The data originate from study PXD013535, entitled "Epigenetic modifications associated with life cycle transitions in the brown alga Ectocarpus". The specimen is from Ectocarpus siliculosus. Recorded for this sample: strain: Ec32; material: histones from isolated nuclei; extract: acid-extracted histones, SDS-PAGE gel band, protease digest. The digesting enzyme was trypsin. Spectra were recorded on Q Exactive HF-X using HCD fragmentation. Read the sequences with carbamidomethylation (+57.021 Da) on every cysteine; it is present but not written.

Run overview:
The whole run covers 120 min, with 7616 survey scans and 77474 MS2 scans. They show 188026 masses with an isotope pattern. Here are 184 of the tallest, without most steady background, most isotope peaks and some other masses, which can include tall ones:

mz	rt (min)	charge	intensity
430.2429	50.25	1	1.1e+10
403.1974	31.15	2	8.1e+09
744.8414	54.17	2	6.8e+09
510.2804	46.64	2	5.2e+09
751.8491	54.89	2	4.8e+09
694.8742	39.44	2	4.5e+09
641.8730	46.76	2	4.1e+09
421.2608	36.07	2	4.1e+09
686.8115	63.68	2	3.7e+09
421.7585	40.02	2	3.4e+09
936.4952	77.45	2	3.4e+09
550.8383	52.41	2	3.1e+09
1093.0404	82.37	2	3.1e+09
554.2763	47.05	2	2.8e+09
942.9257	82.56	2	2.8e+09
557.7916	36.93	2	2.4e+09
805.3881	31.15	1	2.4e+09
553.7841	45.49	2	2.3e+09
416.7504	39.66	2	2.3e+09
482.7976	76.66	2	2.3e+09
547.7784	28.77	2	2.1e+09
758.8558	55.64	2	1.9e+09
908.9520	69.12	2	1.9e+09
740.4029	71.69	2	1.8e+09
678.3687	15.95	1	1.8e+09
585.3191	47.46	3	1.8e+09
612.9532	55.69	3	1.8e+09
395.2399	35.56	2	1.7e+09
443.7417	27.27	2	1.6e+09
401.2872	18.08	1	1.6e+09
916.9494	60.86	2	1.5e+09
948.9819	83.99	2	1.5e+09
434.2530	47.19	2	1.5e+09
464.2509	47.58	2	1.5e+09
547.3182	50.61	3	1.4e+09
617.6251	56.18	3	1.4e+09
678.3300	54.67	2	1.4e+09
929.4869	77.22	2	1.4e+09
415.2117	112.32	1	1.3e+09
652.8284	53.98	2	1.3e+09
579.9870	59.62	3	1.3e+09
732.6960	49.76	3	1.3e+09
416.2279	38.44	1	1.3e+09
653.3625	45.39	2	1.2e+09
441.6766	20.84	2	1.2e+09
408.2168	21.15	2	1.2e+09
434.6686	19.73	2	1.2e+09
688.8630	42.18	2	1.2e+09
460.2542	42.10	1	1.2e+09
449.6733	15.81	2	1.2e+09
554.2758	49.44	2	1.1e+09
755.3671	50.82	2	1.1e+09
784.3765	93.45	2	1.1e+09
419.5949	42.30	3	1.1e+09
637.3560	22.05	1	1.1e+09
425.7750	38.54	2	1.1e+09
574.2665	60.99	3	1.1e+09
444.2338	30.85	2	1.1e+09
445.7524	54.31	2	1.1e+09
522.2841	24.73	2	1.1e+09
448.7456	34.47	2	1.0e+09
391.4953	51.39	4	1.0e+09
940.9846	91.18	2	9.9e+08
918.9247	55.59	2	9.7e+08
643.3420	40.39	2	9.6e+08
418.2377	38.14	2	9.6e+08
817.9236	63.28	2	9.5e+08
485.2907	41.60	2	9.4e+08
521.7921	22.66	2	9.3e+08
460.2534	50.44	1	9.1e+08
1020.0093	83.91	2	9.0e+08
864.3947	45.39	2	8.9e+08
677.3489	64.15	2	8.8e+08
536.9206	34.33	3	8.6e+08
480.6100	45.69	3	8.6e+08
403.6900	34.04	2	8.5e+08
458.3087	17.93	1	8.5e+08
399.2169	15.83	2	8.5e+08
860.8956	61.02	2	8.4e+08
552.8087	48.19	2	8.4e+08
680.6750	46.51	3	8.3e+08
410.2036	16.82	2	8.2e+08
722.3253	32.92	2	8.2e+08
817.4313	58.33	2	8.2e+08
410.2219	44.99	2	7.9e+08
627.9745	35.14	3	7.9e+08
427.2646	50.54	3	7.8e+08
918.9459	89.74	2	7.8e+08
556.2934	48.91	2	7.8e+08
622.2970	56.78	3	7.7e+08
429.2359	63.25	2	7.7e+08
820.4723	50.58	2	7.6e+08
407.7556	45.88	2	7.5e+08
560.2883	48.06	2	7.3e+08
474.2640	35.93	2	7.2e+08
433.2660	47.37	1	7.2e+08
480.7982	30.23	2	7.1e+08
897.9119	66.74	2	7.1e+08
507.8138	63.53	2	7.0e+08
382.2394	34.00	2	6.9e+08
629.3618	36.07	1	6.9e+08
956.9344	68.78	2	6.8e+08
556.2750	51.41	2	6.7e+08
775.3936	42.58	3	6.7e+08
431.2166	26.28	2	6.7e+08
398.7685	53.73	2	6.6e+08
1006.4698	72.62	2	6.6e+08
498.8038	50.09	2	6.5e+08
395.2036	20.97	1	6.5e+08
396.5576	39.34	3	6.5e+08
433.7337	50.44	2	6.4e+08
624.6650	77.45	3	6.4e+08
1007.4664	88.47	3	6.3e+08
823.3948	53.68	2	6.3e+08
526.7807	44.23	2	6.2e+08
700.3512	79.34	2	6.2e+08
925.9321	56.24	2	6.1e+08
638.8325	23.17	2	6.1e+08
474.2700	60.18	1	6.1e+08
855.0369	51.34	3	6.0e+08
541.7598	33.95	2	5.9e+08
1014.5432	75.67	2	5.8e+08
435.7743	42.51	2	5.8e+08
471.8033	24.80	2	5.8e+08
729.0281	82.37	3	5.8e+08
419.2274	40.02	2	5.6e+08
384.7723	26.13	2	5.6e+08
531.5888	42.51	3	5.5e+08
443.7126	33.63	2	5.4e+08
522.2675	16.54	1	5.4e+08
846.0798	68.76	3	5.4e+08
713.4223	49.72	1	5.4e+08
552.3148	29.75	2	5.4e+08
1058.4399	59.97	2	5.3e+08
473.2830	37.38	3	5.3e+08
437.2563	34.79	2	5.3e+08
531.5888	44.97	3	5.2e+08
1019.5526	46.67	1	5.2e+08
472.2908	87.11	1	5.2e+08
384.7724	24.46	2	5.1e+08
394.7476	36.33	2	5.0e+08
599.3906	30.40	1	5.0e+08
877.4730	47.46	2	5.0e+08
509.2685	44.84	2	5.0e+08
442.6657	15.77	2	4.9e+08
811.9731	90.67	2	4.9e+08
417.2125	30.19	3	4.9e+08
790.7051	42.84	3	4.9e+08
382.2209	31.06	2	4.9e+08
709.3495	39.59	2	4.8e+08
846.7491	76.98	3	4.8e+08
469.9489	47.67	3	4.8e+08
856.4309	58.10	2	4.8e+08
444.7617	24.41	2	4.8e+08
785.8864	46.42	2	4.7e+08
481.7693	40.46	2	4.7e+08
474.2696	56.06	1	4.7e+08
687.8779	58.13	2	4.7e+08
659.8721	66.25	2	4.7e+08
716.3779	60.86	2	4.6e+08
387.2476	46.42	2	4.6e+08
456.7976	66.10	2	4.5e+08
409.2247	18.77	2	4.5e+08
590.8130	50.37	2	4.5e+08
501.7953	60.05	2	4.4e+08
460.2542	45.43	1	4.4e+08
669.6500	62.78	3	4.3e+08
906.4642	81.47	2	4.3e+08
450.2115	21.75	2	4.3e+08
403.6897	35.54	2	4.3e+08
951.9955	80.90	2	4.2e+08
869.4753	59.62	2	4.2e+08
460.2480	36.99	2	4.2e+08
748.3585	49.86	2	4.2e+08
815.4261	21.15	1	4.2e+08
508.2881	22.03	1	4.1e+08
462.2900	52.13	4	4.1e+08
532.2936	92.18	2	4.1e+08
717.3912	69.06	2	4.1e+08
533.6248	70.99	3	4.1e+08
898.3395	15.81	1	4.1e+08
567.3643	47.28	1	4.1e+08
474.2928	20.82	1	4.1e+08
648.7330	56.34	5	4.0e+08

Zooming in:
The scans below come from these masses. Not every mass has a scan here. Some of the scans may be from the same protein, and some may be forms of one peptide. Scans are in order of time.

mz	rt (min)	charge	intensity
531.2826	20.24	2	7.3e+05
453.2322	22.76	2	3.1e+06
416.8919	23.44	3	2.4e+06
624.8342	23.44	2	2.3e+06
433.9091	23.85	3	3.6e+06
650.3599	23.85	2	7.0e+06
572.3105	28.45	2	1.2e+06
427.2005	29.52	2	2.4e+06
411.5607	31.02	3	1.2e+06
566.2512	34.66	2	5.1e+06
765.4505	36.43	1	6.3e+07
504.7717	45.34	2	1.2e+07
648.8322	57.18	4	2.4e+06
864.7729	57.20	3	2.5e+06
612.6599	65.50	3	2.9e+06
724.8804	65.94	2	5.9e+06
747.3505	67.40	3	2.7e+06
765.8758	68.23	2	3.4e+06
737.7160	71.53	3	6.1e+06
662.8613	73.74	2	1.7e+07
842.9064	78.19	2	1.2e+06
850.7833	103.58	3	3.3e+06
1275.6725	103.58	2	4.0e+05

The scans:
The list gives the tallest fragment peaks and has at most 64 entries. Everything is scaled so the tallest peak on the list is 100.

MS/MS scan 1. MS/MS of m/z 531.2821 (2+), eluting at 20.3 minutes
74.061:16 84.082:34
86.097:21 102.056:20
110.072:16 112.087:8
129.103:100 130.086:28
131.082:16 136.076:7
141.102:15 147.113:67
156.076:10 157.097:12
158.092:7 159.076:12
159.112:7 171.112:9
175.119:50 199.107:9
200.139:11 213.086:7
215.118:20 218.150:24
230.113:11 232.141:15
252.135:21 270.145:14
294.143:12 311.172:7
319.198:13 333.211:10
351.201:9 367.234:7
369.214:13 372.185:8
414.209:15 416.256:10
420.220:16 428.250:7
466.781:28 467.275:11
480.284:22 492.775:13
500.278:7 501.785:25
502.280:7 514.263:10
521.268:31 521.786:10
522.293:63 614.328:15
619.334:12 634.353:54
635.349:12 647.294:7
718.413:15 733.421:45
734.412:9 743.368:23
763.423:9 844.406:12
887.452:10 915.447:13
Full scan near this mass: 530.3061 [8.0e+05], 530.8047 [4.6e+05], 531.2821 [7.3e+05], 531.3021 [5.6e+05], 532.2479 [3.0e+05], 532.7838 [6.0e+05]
Interpreted peaks: 129.103 y1-H2O, 147.113 y1, 84.082 imm K-NH3, 130.086 y1-NH3, 218.150 y2, 743.368 b7, 86.097 imm L/I, 102.056 imm E, 74.061 imm T, 414.209 b4, 614.328 b6, 915.447 b9, 319.198 y3, 844.406 b8, 200.139 y2-H2O, 887.452 y9-H2O, 112.087 imm R-NH3, 372.185 b7++
What it could be:
#1 RAADSLETAK, likely, 75%
Protein: Eukaryotic translation initiation factor 3 k subunit (EIF3k, D8LF51), if the peptide is right

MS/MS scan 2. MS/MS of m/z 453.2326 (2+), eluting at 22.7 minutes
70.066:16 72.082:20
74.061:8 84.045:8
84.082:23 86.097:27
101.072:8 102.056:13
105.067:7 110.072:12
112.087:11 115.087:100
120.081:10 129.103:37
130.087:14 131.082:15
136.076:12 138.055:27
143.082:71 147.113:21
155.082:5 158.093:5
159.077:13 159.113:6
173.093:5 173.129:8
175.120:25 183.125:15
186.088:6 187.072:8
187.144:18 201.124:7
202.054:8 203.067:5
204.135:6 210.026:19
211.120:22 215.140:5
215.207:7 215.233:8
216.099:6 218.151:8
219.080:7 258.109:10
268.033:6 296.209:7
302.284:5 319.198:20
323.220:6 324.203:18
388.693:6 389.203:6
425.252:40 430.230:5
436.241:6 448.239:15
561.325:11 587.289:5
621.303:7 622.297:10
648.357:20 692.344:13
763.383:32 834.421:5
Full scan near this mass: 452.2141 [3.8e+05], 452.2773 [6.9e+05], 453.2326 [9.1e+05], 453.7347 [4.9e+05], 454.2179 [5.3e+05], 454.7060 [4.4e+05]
Interpreted peaks: 115.087 a2, 143.082 b2, 129.103 y1-H2O, 763.383 y7, 86.097 imm L/I, 84.082 imm K-NH3, 147.113 y1, 319.198 y3, 648.357 y6, 448.239 y4, 130.087 y1-NH3, 102.056 imm E, 561.325 y5, 258.109 b3, 74.061 imm T, 84.045 imm E-H2O, 218.151 y2, 201.124 y2-NH3, 834.421 y8, 430.230 y4-H2O
What it could be:
#1 AADSLETAK, near certain, 99%
Protein: Eukaryotic translation initiation factor 3 k subunit (EIF3k, D8LF51)

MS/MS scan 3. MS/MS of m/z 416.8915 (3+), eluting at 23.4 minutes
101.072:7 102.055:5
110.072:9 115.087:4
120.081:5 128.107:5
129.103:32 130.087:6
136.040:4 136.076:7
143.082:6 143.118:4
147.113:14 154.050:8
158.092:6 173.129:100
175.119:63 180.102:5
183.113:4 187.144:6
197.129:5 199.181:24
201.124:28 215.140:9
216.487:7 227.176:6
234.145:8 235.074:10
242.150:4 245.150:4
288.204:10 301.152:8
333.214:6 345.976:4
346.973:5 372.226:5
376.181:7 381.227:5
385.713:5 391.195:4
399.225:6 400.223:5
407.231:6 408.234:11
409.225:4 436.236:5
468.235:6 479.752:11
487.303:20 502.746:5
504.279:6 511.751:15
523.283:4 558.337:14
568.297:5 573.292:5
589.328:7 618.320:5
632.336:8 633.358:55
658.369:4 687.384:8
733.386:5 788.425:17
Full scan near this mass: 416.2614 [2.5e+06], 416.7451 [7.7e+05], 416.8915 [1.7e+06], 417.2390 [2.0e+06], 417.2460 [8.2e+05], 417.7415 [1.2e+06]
Interpreted peaks: 175.119 y1, 199.181 a2, 487.303 y4, 788.425 y7, 511.751 y9++, 558.337 y5, 479.752 y9-CH4SO++, 687.384 y6, 158.092 y1-NH3, 468.235 y8++, 227.176 b2, 385.713 y7-H2O++, 102.055 imm E, 436.236 y8-CH4SO++, 568.297 y10++, 502.746 y9-H2O++
What it could be:
#1 ILSM(+15.99)TEAPSKR, near certain, 99%
Protein: Dolichyl-diphosphooligosaccharide--protein glycosyltransferase subunit 1 (RPN1, D7FKM8)

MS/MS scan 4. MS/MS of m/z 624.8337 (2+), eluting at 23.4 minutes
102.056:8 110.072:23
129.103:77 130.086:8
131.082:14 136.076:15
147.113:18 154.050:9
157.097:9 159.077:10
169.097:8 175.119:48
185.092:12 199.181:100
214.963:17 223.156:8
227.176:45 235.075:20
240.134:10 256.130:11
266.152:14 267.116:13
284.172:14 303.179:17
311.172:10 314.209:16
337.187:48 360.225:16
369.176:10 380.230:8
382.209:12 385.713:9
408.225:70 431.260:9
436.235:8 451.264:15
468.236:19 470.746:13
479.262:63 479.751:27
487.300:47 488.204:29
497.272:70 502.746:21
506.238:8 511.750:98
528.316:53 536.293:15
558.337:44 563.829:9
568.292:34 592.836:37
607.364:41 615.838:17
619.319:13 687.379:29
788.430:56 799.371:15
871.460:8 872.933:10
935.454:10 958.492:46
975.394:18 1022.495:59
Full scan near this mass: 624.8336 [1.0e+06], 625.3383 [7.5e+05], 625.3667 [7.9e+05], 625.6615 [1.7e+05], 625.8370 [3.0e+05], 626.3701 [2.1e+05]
Same neutral mass as scan 3, at another charge and at about the same time. The peaks in common include scan 3's y1, y4, y5, y6, y7, y8++, y9++ and y10++.
Interpreted peaks: 199.181 a2, 511.750 y9++, 1022.495 y9, 788.430 y7, 175.119 y1, 487.300 y4, 958.492 y9-CH4SO, 227.176 b2, 558.337 y5, 592.836 precursor-CH4SO++, 568.292 y10++, 687.379 y6, 479.751 y9-CH4SO++, 502.746 y9-H2O++, 468.236 y8++, 314.209 b3, 536.293 y10-CH4SO++, 256.130 int(APS), 935.454 y8, 385.713 y7-H2O++, 871.460 y8-CH4SO, 102.056 imm E, 436.235 y8-CH4SO++
What it could be:
#1 ILSM(+15.99)TEAPSKR, near certain, 99%
Protein: Dolichyl-diphosphooligosaccharide--protein glycosyltransferase subunit 1 (RPN1, D7FKM8)

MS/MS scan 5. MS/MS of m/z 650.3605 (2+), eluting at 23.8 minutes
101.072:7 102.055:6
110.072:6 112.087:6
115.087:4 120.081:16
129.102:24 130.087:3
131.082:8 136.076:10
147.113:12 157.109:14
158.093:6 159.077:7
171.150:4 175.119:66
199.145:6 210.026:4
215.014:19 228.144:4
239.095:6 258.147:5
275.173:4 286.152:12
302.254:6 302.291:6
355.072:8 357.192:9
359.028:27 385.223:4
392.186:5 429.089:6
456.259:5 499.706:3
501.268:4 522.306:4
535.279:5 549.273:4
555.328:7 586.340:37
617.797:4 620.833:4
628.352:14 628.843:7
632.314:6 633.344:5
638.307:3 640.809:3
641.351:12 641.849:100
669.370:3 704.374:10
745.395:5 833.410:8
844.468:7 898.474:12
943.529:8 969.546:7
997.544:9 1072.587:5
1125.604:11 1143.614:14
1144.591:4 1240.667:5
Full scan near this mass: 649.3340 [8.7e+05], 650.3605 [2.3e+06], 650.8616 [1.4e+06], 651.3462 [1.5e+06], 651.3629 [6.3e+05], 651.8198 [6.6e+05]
Interpreted peaks: 641.849 precursor-NH3++, 175.119 y1, 157.109 y1-H2O, 1143.614 y10, 641.351 precursor-H2O++, 286.152 y2-NH3, 898.474 b8, 1125.604 b10, 357.192 b3, 997.544 b9, 943.529 y8, 555.328 b5, 844.468 y7, 969.546 a9, 101.072 imm Q, 199.145 int(VV), 102.055 imm E, 158.093 y1-NH3, 112.087 imm R-NH3, 745.395 y6, 1072.587 y9, 456.259 b4, 385.223 y3-NH3, 171.150 int(VV-CO), 228.144 b2, 669.370 b6
What it could be:
#1 RAEVVNTQVQR, near certain, 99%
Protein: Dolichyl-diphosphooligosaccharide--protein glycosyltransferase subunit 1 (RPN1, D7FKM8)

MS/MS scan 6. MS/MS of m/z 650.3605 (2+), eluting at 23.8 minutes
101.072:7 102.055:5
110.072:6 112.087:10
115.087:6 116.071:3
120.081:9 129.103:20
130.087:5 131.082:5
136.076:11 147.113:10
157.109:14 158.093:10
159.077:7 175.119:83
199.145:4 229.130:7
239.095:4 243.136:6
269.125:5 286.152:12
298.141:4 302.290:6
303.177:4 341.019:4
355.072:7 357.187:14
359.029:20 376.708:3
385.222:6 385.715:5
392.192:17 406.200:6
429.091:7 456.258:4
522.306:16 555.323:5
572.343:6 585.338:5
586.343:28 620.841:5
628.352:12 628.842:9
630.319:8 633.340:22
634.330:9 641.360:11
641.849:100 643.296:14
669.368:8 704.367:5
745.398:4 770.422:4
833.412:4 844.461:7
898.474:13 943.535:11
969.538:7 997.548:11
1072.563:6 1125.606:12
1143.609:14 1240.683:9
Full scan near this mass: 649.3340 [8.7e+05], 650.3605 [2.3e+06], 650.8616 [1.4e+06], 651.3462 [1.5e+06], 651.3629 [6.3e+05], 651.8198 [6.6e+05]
Same precursor as scan 5 and at about the same time. Shared peaks include scan 5's b9, b10, y1, y6, y7, y8, y9 and y10.
Interpreted peaks: 641.849 precursor-NH3++, 175.119 y1, 1143.609 y10, 357.187 b3, 157.109 y1-H2O, 898.474 b8, 286.152 y2-NH3, 1125.606 b10, 641.360 precursor-H2O++, 997.548 b9, 943.535 y8, 158.093 y1-NH3, 112.087 imm R-NH3, 669.368 b6, 101.072 imm Q, 844.461 y7, 385.222 y3-NH3, 1072.563 y9, 555.323 b5, 385.715 b7++, 102.055 imm E, 456.258 b4, 745.398 y6, 303.177 y2, 770.422 b7, 199.145 int(VV), 376.708 b7-H2O++
What it could be:
#1 RAEVVNTQVQR, near certain, 99%
Protein: Dolichyl-diphosphooligosaccharide--protein glycosyltransferase subunit 1 (RPN1, D7FKM8)

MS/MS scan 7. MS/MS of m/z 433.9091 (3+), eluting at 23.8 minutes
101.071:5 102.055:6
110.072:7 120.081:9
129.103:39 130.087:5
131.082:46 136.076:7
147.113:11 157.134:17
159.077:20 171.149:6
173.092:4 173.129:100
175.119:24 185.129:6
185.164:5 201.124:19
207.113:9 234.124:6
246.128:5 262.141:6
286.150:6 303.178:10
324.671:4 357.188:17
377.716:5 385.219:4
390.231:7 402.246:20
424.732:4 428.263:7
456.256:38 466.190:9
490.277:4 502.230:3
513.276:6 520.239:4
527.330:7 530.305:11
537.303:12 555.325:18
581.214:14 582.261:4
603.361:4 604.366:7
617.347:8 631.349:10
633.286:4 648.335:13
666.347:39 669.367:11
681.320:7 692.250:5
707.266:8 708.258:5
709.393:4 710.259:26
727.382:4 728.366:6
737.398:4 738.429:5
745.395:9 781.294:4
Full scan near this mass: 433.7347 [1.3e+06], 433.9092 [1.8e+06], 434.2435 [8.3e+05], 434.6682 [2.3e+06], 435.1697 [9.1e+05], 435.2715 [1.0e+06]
The same neutral mass as scan 5, at another charge and at about the same time. Shared peaks include scan 5's b3, b4, b5, b6, y1 and y6.
Interpreted peaks: 456.256 b4, 175.119 y1, 402.246 y3, 555.325 b5, 357.188 b3, 669.367 b6, 530.305 y4, 303.178 y2, 631.349 y5, 745.395 y6, 428.263 a4, 527.330 a5, 513.276 y4-NH3, 102.055 imm E, 286.150 y2-NH3, 728.366 y6-NH3, 101.071 imm Q, 385.219 y3-NH3, 727.382 y6-H2O
What it could be:
#1 RAEVVNTQVQR, near certain, 99%
Protein: Dolichyl-diphosphooligosaccharide--protein glycosyltransferase subunit 1 (RPN1, D7FKM8)

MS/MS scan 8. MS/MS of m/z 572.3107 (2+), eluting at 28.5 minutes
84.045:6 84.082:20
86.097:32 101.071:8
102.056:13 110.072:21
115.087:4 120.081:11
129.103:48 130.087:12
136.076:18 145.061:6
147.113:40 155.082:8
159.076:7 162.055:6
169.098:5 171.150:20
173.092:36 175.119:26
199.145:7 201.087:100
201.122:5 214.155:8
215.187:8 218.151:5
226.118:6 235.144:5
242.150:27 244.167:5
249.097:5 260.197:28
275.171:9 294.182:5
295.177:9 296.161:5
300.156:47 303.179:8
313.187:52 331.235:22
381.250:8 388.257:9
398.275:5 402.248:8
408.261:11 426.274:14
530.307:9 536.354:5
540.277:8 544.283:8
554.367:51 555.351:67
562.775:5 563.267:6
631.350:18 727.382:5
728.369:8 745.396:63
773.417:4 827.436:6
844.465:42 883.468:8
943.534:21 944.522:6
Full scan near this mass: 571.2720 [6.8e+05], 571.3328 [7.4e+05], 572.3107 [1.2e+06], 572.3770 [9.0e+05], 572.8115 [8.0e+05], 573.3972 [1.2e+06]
Against scan 7, this peptide measures about 156.10 Da lighter. The peaks in common include scan 7's y1, y2, y3, y4, y5 and y6. Shifted by that mass: scan 7's b3 to 201.087 (b2 here), b4 to 300.156 (b3 here).
Interpreted peaks: 201.087 b2, 745.396 y6, 313.187 int(VVN), 300.156 b3, 844.465 y7, 173.092 a2, 175.119 y1, 943.534 y8, 631.350 y5, 102.056 imm E, 530.307 y4, 728.369 y6-NH3, 303.179 y2, 101.071 imm Q, 402.248 y3, 827.436 y7-NH3, 84.045 imm E-H2O, 727.382 y6-H2O
What it could be:
#1 AEVVNTQVQR, near certain, 99%
Protein: Dolichyl-diphosphooligosaccharide--protein glycosyltransferase subunit 1 (RPN1, D7FKM8)

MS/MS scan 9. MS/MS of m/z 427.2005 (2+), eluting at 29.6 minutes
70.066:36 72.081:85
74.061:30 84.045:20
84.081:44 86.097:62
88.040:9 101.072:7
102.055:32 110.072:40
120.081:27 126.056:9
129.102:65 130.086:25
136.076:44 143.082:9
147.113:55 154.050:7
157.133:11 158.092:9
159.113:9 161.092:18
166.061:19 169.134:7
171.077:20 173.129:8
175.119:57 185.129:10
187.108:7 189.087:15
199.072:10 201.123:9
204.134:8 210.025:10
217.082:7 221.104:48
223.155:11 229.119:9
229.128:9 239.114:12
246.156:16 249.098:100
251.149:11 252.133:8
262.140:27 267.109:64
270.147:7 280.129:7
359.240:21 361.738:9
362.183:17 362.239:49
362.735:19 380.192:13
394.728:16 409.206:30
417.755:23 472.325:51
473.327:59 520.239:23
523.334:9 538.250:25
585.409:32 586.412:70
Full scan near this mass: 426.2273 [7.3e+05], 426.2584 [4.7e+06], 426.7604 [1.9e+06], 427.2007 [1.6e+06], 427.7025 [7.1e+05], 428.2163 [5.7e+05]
Interpreted peaks: 72.081 imm V, 129.102 y1-H2O, 147.113 y1, 84.081 imm K-NH3, 102.055 a1, 409.206 y3, 120.081 imm F, 262.140 y2, 538.250 y4, 130.086 y1-NH3, 520.239 y4-H2O, 84.045 imm E-H2O, 189.087 a2, 199.072 b2-H2O, 88.040 imm D, 217.082 b2
What it could be:
#1 ESVEFDK, very likely, 85%
Protein: Eukaryotic translation initiation factor 3 k subunit (EIF3k, D8LF51)

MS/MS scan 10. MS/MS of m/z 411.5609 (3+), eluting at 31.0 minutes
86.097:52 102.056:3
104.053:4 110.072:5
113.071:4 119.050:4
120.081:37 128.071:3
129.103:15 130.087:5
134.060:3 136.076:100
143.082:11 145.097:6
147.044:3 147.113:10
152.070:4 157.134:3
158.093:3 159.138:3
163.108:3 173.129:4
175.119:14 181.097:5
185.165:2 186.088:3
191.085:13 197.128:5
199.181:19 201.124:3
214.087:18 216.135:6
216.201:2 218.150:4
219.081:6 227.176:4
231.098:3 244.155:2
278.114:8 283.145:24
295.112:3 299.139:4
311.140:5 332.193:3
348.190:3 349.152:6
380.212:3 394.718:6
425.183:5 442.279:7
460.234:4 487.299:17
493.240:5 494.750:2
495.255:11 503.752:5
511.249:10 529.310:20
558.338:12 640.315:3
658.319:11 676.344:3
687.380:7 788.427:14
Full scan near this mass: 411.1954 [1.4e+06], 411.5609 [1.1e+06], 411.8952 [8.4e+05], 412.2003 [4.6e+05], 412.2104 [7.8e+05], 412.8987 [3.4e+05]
Relative to scan 3, this peptide measures about 15.99 Da lighter. The peaks in common include that scan's b2, y1, y4, y5, y6 and y7. Moved by the same mass, divided by the ion's charge: that scan's y8++ to 460.234, y9++ to 503.752.
Interpreted peaks: 86.097 imm L/I, 199.181 a2, 487.299 y4, 788.427 y7, 175.119 y1, 558.338 y5, 687.380 y6, 394.718 y7++, 503.752 y9++, 227.176 b2, 460.234 y8++, 104.053 imm M, 102.056 imm E, 158.093 y1-NH3, 494.750 y9-H2O++, 244.155 y4++
What it could be:
#1 ILSMTEAPSKR, near certain, 99%
Protein: Dolichyl-diphosphooligosaccharide--protein glycosyltransferase subunit 1 (RPN1, D7FKM8)

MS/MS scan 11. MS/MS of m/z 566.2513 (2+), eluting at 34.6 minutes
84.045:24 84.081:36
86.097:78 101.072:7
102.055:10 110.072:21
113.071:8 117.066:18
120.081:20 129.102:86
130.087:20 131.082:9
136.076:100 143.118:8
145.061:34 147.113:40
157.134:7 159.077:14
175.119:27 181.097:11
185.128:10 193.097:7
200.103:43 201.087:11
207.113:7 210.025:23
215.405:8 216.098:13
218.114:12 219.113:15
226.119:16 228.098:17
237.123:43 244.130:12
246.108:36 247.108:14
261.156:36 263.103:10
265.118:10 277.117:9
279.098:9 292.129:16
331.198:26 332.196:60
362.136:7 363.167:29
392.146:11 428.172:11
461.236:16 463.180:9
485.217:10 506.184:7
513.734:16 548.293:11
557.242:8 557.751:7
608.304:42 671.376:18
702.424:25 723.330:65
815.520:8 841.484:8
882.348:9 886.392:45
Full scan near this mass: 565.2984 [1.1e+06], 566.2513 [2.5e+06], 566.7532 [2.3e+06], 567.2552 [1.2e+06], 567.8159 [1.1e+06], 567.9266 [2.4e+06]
Interpreted peaks: 136.076 imm Y, 129.102 y1-H2O, 723.330 y6, 332.196 y3, 886.392 y7, 237.123 int(TY-CO), 608.304 y5, 147.113 y1, 261.156 y2, 246.108 b3, 84.081 imm K-NH3, 145.061 b2, 84.045 imm E-H2O, 130.087 y1-NH3, 120.081 imm F, 117.066 a2, 228.098 b3-H2O, 461.236 y4, 513.734 y9-H2O++, 159.077 int(GT), 247.108 int(TY-H2O), 244.130 y2-NH3, 218.114 a3, 201.087 int(EA), 392.146 int(DFE), 485.217 y8-H2O++, 102.055 imm E, 265.118 int(TY), 263.103 int(DF), 279.098 int(YD), 131.082 int(GT-CO), 277.117 int(FE), 463.180 int(DFEA), 557.242 precursor-H2O++, 506.184 b5-H2O
What it could be:
#1 SGTYDFEANK, near certain, 99%
Protein: Eukaryotic translation initiation factor 3 k subunit (EIF3k, D8LF51)

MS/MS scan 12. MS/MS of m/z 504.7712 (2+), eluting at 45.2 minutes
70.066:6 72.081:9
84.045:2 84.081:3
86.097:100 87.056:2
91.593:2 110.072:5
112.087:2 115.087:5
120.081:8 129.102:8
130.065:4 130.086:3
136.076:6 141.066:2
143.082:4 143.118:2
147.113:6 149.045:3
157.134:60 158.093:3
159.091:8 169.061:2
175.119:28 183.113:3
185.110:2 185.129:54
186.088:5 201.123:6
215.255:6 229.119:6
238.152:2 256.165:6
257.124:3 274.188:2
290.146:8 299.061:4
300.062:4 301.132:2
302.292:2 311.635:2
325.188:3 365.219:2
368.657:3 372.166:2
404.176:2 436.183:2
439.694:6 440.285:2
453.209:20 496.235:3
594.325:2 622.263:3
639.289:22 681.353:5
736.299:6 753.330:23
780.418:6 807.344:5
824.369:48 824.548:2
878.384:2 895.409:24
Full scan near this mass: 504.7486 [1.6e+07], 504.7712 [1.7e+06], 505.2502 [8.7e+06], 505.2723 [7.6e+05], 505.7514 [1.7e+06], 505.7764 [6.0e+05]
Interpreted peaks: 86.097 imm L/I, 72.081 imm V, 129.102 y1-H2O, 120.081 imm F, 229.119 b2, 780.418 y7, 147.113 y1, 201.123 a2, 681.353 y6, 84.081 imm K-NH3, 130.086 y1-NH3, 84.045 imm Q-NH3, 594.325 y5, 365.219 y3
What it could be:
#1 IDVSTQFAK, near certain, 99%
Protein: Dolichyl-diphosphooligosaccharide--protein glycosyltransferase subunit 1 (RPN1, D7FKM8)
Apparently also in the isolation window: LAANWYDR/2 at m/z 504.75, with 175.119 y1, 185.129 b2, 256.165 b3, 290.146 y2, 453.209 y3, 639.289 y4, 753.330 y5, 824.369 y6, 895.409 y7

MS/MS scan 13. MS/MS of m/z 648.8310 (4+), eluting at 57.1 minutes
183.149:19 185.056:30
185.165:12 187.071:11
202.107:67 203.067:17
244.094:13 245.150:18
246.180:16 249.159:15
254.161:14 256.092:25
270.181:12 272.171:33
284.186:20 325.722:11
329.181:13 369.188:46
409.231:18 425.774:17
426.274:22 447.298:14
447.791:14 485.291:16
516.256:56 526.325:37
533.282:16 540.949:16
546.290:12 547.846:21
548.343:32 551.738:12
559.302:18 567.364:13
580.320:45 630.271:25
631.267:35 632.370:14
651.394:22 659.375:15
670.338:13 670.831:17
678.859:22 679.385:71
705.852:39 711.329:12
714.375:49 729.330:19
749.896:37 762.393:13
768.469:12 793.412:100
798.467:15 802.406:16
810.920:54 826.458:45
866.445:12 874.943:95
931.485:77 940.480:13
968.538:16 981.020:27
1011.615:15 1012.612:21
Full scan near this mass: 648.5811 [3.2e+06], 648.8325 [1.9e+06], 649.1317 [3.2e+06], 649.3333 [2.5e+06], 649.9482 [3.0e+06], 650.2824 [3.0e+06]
Interpreted peaks: 793.412 y14++, 874.943 y15++, 931.485 y16++, 714.375 y12++, 749.896 y13++, 185.056 b2-H2O, 981.020 y17++, 256.092 b3-H2O, 630.271 b7, 678.859 y11++, 203.067 b2, 246.180 y2, 329.181 int(SAAV), 244.094 int(GEG), 711.329 b8-H2O, 270.181 int(GLV)
What it could be:
#1 DSAGEGLVLYSAAVERPQDKEEVK selected as M+2, very likely, 90%
Protein: Dolichyl-diphosphooligosaccharide--protein glycosyltransferase subunit 1 (RPN1, D7FKM8)

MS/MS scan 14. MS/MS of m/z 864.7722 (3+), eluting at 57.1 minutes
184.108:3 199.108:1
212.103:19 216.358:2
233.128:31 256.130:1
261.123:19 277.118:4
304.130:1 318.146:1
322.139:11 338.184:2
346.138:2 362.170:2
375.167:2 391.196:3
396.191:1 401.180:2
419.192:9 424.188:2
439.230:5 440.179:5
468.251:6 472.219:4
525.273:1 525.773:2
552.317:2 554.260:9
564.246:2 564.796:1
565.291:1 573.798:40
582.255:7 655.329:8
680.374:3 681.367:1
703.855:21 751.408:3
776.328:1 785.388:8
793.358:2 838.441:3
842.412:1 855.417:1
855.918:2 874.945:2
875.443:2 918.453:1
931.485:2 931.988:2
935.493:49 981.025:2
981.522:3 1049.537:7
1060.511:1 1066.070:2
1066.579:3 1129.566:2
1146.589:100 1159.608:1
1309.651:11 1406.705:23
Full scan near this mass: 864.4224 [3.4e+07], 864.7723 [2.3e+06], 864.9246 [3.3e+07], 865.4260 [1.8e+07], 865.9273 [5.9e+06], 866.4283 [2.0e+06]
Interpreted peaks: 981.522 y17++ 13C, 1066.579 y19++ 13C, 931.988 y16++ 13C, 875.443 y7, 981.025 y17++, 1066.070 y19++, 874.945 y15++, 931.485 y16++, 564.796 y9++, 842.412 b9
What it could be:
#1 DSAGEGLVLYSAAVERPQDKEEVK selected as M+2, likely, 80%
Protein: Dolichyl-diphosphooligosaccharide--protein glycosyltransferase subunit 1 (RPN1, D7FKM8), if the peptide is right

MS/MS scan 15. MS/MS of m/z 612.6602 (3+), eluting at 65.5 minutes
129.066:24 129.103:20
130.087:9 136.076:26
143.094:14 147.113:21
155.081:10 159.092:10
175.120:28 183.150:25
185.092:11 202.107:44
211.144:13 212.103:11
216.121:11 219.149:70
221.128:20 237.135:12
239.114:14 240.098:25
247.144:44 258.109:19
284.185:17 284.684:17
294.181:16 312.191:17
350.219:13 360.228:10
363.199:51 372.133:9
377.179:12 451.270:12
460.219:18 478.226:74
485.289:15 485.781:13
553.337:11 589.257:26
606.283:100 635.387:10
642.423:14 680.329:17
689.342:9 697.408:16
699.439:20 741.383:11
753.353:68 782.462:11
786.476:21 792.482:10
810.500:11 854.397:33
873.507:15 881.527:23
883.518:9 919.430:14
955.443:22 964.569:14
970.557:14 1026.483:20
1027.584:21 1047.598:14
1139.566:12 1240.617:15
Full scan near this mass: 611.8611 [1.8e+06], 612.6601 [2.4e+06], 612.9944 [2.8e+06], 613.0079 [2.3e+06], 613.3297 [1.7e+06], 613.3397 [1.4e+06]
Interpreted peaks: 606.283 y5, 478.226 y4, 219.149 a2, 753.353 y6, 363.199 y3, 247.144 b2, 854.397 y7, 175.120 y1, 589.257 y5-NH3, 881.527 b8, 955.443 y8, 1026.483 y9, 460.219 y4-H2O, 680.329 y12-H2O++, 697.408 b6, 1240.617 y11, 964.569 b9-H2O, 239.114 int(HT), 350.219 int(IVH), 237.135 int(VH), 377.179 y6++, 1139.566 y10, 792.482 b7-H2O, 360.228 b3, 689.342 y12++
What it could be:
#1 VFIVHTLATTFQDSTR, near certain, 99%
Protein: Eukaryotic translation initiation factor 3 k subunit (EIF3k, D8LF51)

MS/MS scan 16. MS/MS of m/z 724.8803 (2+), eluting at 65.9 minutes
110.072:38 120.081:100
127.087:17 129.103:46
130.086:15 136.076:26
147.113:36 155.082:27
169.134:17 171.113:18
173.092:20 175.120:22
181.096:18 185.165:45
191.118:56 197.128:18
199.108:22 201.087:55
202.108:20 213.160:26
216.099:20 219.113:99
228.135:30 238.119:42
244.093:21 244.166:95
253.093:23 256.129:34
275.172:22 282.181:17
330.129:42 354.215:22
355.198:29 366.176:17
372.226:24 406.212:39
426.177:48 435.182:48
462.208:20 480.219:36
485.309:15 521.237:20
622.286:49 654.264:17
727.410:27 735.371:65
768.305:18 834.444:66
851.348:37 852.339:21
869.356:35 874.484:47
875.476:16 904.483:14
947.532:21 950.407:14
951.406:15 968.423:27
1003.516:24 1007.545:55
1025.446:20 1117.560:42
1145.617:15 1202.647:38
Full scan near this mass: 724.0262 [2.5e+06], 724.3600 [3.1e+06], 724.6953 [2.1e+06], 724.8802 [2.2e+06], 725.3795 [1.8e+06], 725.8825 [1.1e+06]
Interpreted peaks: 120.081 imm F, 219.113 b2, 244.166 y2, 191.118 a2, 874.484 y7, 129.103 y1-H2O, 1117.560 y9, 147.113 y1, 355.198 y3-NH3, 727.410 y6, 372.226 y3, 1003.516 y8, 354.215 y3-H2O, 130.086 y1-NH3, 485.309 y4
What it could be:
#1 FALNEFNQIQPK, near certain, 99%
Protein: Eukaryotic translation initiation factor 3 k subunit (EIF3k, D8LF51)

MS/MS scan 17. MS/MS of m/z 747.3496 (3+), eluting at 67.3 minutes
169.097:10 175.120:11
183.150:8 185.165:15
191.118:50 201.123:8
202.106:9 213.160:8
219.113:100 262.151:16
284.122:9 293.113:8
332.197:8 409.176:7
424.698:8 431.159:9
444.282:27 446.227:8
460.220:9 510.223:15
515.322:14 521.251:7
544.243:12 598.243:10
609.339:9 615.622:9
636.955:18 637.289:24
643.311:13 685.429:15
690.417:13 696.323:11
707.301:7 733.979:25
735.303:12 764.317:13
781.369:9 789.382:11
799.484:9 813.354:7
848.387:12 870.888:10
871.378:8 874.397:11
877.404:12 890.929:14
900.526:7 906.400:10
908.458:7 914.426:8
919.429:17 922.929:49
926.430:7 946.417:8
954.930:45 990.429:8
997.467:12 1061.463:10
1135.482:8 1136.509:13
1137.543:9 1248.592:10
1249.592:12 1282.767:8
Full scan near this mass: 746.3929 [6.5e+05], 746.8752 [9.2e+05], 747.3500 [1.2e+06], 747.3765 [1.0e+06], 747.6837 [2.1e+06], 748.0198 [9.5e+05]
Interpreted peaks: 219.113 b2, 191.118 a2, 922.929 y17-CH4SO++, 954.930 y17++, 637.289 y17+++ 13C, 636.955 y17+++, 510.223 y4, 997.467 y9-CH4SO, 696.323 y6, 874.397 y16-CH4SO++, 1061.463 y9, 906.400 y16++, 598.243 int(PADAQD), 870.888 y15++, 284.122 int(PAD), 990.429 y8, 332.197 b3, 446.227 y4-CH4SO, 946.417 y17-NH3++, 409.176 y3, 926.430 y8-CH4SO
What it could be:
#1 FALPADAQDHLAFM(+15.99)SVTM(+15.99)DK, near certain, 99%
Protein: Dolichyl-diphosphooligosaccharide--protein glycosyltransferase subunit 1 (RPN1, D7FKM8)

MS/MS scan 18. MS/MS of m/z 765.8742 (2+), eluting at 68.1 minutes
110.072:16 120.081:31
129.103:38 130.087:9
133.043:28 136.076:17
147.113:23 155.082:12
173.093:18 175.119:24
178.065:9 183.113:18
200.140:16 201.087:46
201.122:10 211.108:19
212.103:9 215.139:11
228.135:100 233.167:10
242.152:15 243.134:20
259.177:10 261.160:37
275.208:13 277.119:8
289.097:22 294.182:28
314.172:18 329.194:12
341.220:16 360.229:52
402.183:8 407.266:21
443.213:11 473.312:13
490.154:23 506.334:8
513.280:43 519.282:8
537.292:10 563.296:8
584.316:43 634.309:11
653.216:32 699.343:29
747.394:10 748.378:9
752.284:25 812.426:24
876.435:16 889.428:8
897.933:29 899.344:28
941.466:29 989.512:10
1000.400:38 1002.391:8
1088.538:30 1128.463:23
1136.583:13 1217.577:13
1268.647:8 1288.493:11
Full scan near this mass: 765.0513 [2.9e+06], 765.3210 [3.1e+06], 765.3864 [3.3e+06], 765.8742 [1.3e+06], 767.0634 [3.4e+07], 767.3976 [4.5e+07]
Interpreted peaks: 201.087 b2, 513.280 y5, 584.316 y6, 120.081 imm F, 1088.538 y10, 941.466 y9, 699.343 y7, 175.119 y1, 812.426 y8, 314.172 b3, 173.093 a2, 1217.577 y11, 329.194 y3, 443.213 b4
What it could be:
#1 AELEFELDAPSPGR, near certain, 99%
Protein: Dolichyl-diphosphooligosaccharide--protein glycosyltransferase subunit 1 (RPN1, D7FKM8)
Apparently also in the isolation window: LNIASPGTGSQMFIEIDDEKK/3 at m/z 765.05, with 147.113 y1, 228.135 b2, 275.208 y2, 341.220 b3, 634.309 y5, 747.394 y6, 876.435 y7, 989.512 y8, 1136.583 y9

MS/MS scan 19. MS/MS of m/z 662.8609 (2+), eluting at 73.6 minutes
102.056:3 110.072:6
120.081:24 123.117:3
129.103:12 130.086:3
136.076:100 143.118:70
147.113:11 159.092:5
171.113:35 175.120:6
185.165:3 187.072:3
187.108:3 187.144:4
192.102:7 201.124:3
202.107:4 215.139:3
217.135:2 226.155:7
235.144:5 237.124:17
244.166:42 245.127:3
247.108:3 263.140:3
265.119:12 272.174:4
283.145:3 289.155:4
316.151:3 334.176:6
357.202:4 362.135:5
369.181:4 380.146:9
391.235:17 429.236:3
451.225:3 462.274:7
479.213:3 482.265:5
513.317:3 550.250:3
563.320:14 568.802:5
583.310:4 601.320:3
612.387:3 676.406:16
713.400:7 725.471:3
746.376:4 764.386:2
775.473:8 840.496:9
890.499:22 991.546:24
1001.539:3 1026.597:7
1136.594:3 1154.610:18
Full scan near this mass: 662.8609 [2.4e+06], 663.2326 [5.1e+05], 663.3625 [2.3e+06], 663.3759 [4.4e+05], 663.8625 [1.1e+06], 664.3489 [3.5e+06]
Interpreted peaks: 136.076 imm Y, 143.118 a2, 244.166 y2, 171.113 b2, 991.546 y9, 120.081 imm F, 890.499 y8, 1154.610 y10, 237.124 int(YT-CO), 391.235 y3, 676.406 y6, 563.320 y5, 265.119 int(YT), 129.103 y1-H2O, 147.113 y1, 380.146 int(YTD), 775.473 y7, 226.155 y2-H2O, 462.274 y4, 334.176 b3, 362.135 int(YTD-H2O), 235.144 int(VY-CO), 568.802 y10-H2O++, 187.144 int(LT-CO), 247.108 int(YT-H2O), 130.086 y1-NH3, 479.213 int(VYTD), 316.151 int(TDV), 215.139 int(LT), 245.127 int(FP), 1136.594 y10-H2O, 550.250 b5, 263.140 int(VY), 429.236 int(TDVL), 217.135 int(FP-CO)
What it could be:
#1 AVYTDVLTAFPK, near certain, 99%
Protein: Dolichyl-diphosphooligosaccharide--protein glycosyltransferase subunit 1 (RPN1, D7FKM8)

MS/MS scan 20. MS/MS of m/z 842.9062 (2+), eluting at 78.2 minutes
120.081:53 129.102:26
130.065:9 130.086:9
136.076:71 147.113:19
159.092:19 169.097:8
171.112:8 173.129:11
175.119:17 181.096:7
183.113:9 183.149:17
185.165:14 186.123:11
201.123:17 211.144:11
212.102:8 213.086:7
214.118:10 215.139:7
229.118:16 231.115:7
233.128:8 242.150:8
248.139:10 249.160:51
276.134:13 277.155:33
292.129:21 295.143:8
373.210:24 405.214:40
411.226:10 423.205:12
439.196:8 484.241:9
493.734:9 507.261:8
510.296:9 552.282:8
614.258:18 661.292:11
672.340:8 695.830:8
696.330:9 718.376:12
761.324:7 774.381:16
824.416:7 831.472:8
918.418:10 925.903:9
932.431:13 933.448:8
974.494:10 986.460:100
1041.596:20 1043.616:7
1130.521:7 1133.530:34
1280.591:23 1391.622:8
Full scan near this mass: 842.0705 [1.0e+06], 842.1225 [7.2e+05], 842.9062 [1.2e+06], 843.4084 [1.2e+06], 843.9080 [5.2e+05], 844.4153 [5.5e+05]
Interpreted peaks: 986.460 y8, 136.076 imm Y, 120.081 imm F, 249.160 a2, 405.214 b3, 1133.530 y9, 277.155 b2, 129.102 y1-H2O, 373.210 y3, 1280.591 y10, 292.129 int(YQ), 147.113 y1, 614.258 int(PDLCQ), 201.123 int(DL-CO), 229.118 int(DL), 774.381 y6, 276.134 int(QF), 423.205 int(QFF), 661.292 y5, 248.139 int(QF-CO), 696.330 y11-H2O++ 13C, 130.086 y1-NH3, 493.734 y8++, 484.241 y4-NH3, 552.282 b4, 295.143 int(FF), 439.196 int(YQF), 695.830 y11-H2O++, 213.086 int(PD)
What it could be:
#1 LYQFFPDLCQPEK, near certain, 99%
Protein: Eukaryotic translation initiation factor 3 k subunit (EIF3k, D8LF51)

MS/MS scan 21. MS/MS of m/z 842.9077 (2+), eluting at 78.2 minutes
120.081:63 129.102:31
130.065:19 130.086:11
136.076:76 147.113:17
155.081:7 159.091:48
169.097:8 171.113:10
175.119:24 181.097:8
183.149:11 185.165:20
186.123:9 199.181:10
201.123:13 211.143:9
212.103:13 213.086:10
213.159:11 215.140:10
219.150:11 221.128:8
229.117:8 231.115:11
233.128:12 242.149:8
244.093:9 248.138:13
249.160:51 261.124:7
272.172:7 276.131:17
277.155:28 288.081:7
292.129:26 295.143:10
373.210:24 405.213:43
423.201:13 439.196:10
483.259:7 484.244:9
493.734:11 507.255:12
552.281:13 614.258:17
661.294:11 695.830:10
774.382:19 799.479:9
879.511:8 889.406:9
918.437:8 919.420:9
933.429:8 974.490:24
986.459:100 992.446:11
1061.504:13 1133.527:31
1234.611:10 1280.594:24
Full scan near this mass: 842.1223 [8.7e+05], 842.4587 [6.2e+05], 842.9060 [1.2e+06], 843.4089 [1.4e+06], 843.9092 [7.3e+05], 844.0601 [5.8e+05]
The same precursor as scan 20 and at about the same time. Recurring here: scan 20's y1, y3, y5, y6, y8, y8++, y9 and y10.
Interpreted peaks: 986.459 y8, 136.076 imm Y, 120.081 imm F, 249.160 a2, 405.213 b3, 1133.527 y9, 129.102 y1-H2O, 277.155 b2, 292.129 int(YQ), 373.210 y3, 1280.594 y10, 774.382 y6, 147.113 y1, 614.258 int(PDLCQ), 201.123 int(DL-CO), 552.281 b4, 423.201 int(QFF), 130.086 y1-NH3, 661.294 y5, 493.734 y8++, 695.830 y11-H2O++, 439.196 int(YQF), 213.086 int(PD), 295.143 int(FF), 484.244 y4-NH3, 889.406 y7, 229.117 int(DL), 483.259 y4-H2O
What it could be:
#1 LYQFFPDLCQPEK, near certain, 99%
Protein: Eukaryotic translation initiation factor 3 k subunit (EIF3k, D8LF51)

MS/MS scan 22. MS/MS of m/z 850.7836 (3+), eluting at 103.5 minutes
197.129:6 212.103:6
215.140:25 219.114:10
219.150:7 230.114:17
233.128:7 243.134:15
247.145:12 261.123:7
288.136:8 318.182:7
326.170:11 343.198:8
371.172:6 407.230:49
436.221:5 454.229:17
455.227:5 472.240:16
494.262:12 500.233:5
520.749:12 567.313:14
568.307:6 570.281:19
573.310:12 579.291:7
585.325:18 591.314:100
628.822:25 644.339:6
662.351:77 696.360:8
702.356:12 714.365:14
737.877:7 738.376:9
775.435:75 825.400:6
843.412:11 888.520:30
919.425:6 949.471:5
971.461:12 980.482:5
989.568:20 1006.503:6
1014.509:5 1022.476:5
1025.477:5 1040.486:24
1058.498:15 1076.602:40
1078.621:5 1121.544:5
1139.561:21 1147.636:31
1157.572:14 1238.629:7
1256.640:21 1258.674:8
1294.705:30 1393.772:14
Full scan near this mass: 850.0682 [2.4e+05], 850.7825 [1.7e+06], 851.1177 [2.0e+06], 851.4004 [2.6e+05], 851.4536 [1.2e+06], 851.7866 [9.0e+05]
Interpreted peaks: 591.314 y5, 662.351 y6, 775.435 y7, 407.230 y3, 1076.602 y10, 1147.636 y11, 1294.705 y12, 888.520 y8, 215.140 a2, 1040.486 b9-H2O, 1256.640 b11, 1139.561 b10-H2O, 989.568 y9, 585.325 b5, 454.229 b4-H2O, 230.114 int(TQ), 472.240 b4, 243.134 b2, 1058.498 b9, 1393.772 y13, 1157.572 b10, 714.365 b6, 567.313 b5-H2O, 971.461 b8, 494.262 y4, 247.145 int(VF), 573.310 y5-H2O, 843.412 b7, 326.170 b3-H2O, 219.114 int(FA), 696.360 b6-H2O, 343.198 int(ITQ), 261.123 int(PY), 233.128 int(PY-CO), 219.150 int(VF-CO), 1238.629 b11-H2O, 318.182 int(VFA), 212.103 int(TQ-H2O), 644.339 y6-H2O, 825.400 b7-H2O, 500.233 int(QLEE)
What it could be:
#1 EITQLEEQSVVFASTLLAPSPYK, near certain, 99%
Protein: Dolichyl-diphosphooligosaccharide--protein glycosyltransferase subunit 1 (RPN1, D7FKM8)

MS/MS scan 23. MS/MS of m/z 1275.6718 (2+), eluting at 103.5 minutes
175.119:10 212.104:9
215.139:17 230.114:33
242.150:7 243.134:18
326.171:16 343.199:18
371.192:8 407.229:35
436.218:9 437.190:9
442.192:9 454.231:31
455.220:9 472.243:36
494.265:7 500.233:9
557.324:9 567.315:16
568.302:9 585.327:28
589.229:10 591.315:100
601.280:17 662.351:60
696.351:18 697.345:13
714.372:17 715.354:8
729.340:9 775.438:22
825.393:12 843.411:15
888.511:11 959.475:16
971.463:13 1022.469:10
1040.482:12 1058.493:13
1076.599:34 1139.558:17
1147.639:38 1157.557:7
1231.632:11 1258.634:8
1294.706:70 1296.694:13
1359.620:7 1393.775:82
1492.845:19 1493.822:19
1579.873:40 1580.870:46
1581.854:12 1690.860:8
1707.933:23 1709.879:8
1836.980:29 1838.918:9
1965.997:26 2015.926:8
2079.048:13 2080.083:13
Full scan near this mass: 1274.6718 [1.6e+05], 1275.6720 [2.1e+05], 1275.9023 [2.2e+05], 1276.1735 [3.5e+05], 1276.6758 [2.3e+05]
Same neutral mass as scan 22, at another charge and at about the same time. The peaks in common include scan 22's y5, y6, y7, y8, y10, y11, y12 and y13.
Interpreted peaks: 591.315 y5, 1393.775 y13, 1294.706 y12, 662.351 y6, 1580.870 y15 13C, 1579.873 y15, 1147.639 y11, 472.243 b4, 407.229 y3, 1076.599 y10, 230.114 int(TQ), 454.231 b4-H2O, 1836.980 y17, 585.327 b5, 1707.933 y16, 775.438 y7, 1492.845 y14, 243.134 b2, 696.351 b6-H2O, 343.199 int(ITQ), 215.139 a2, 1139.558 b10-H2O, 714.372 b6, 326.171 b3-H2O, 567.315 b5-H2O, 843.411 b7, 971.463 b8, 697.345 b6-NH3, 1058.493 b9, 1040.482 b9-H2O, 825.393 b7-H2O, 888.511 y8, 568.302 b5-NH3, 500.233 int(QLEE), 212.104 int(TQ-H2O), 455.220 b4-NH3, 371.192 int(QLE), 242.150 int(QL), 494.265 y4
What it could be:
#1 EITQLEEQSVVFASTLLAPSPYK, near certain, 99%
Protein: Dolichyl-diphosphooligosaccharide--protein glycosyltransferase subunit 1 (RPN1, D7FKM8)

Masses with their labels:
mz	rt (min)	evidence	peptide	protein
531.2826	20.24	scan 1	RAADSLETAK (uncertain)	EIF3k, if the peptide is right
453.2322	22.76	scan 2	AADSLETAK	EIF3k
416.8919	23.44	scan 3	ILSM(+15.99)TEAPSKR	RPN1
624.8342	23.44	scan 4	ILSM(+15.99)TEAPSKR	RPN1
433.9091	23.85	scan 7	RAEVVNTQVQR	RPN1
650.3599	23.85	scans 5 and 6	RAEVVNTQVQR	RPN1
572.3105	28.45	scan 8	AEVVNTQVQR	RPN1
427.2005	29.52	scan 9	ESVEFDK	EIF3k
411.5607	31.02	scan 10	ILSMTEAPSKR	RPN1
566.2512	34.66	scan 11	SGTYDFEANK	EIF3k
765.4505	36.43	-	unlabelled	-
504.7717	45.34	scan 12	IDVSTQFAK	RPN1
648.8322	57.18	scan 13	DSAGEGLVLYSAAVERPQDKEEVK selected as M+2	RPN1
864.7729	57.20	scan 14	DSAGEGLVLYSAAVERPQDKEEVK selected as M+2 (uncertain)	RPN1, if the peptide is right
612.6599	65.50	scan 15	VFIVHTLATTFQDSTR	EIF3k
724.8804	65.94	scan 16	FALNEFNQIQPK	EIF3k
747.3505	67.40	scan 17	FALPADAQDHLAFM(+15.99)SVTM(+15.99)DK	RPN1
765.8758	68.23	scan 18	AELEFELDAPSPGR	RPN1
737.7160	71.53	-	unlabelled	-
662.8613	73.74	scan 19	AVYTDVLTAFPK	RPN1
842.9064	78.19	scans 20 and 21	LYQFFPDLCQPEK	EIF3k
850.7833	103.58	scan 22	EITQLEEQSVVFASTLLAPSPYK	RPN1
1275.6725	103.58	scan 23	EITQLEEQSVVFASTLLAPSPYK	RPN1

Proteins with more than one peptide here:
- Scans 2, 9, 11, 15, 16, 20 and 21: 6 peptides of Eukaryotic translation initiation factor 3 k subunit (EIF3k, D8LF51). These scans cover residues 9-18, 23-35, 75-83, 112-127, 163-174 and 178-184 of its 195 residues. Scan 1 may belong here too.
- Scans 3, 4, 5, 6, 7, 8, 10, 12, 13, 17, 18, 19, 22 and 23: 9 peptides of Dolichyl-diphosphooligosaccharide--protein glycosyltransferase subunit 1 (RPN1, D7FKM8). These scans cover residues 25-35, 37-45, 61-118, 123-157 and 172-182 of its 470 residues. Scan 14 may belong here too.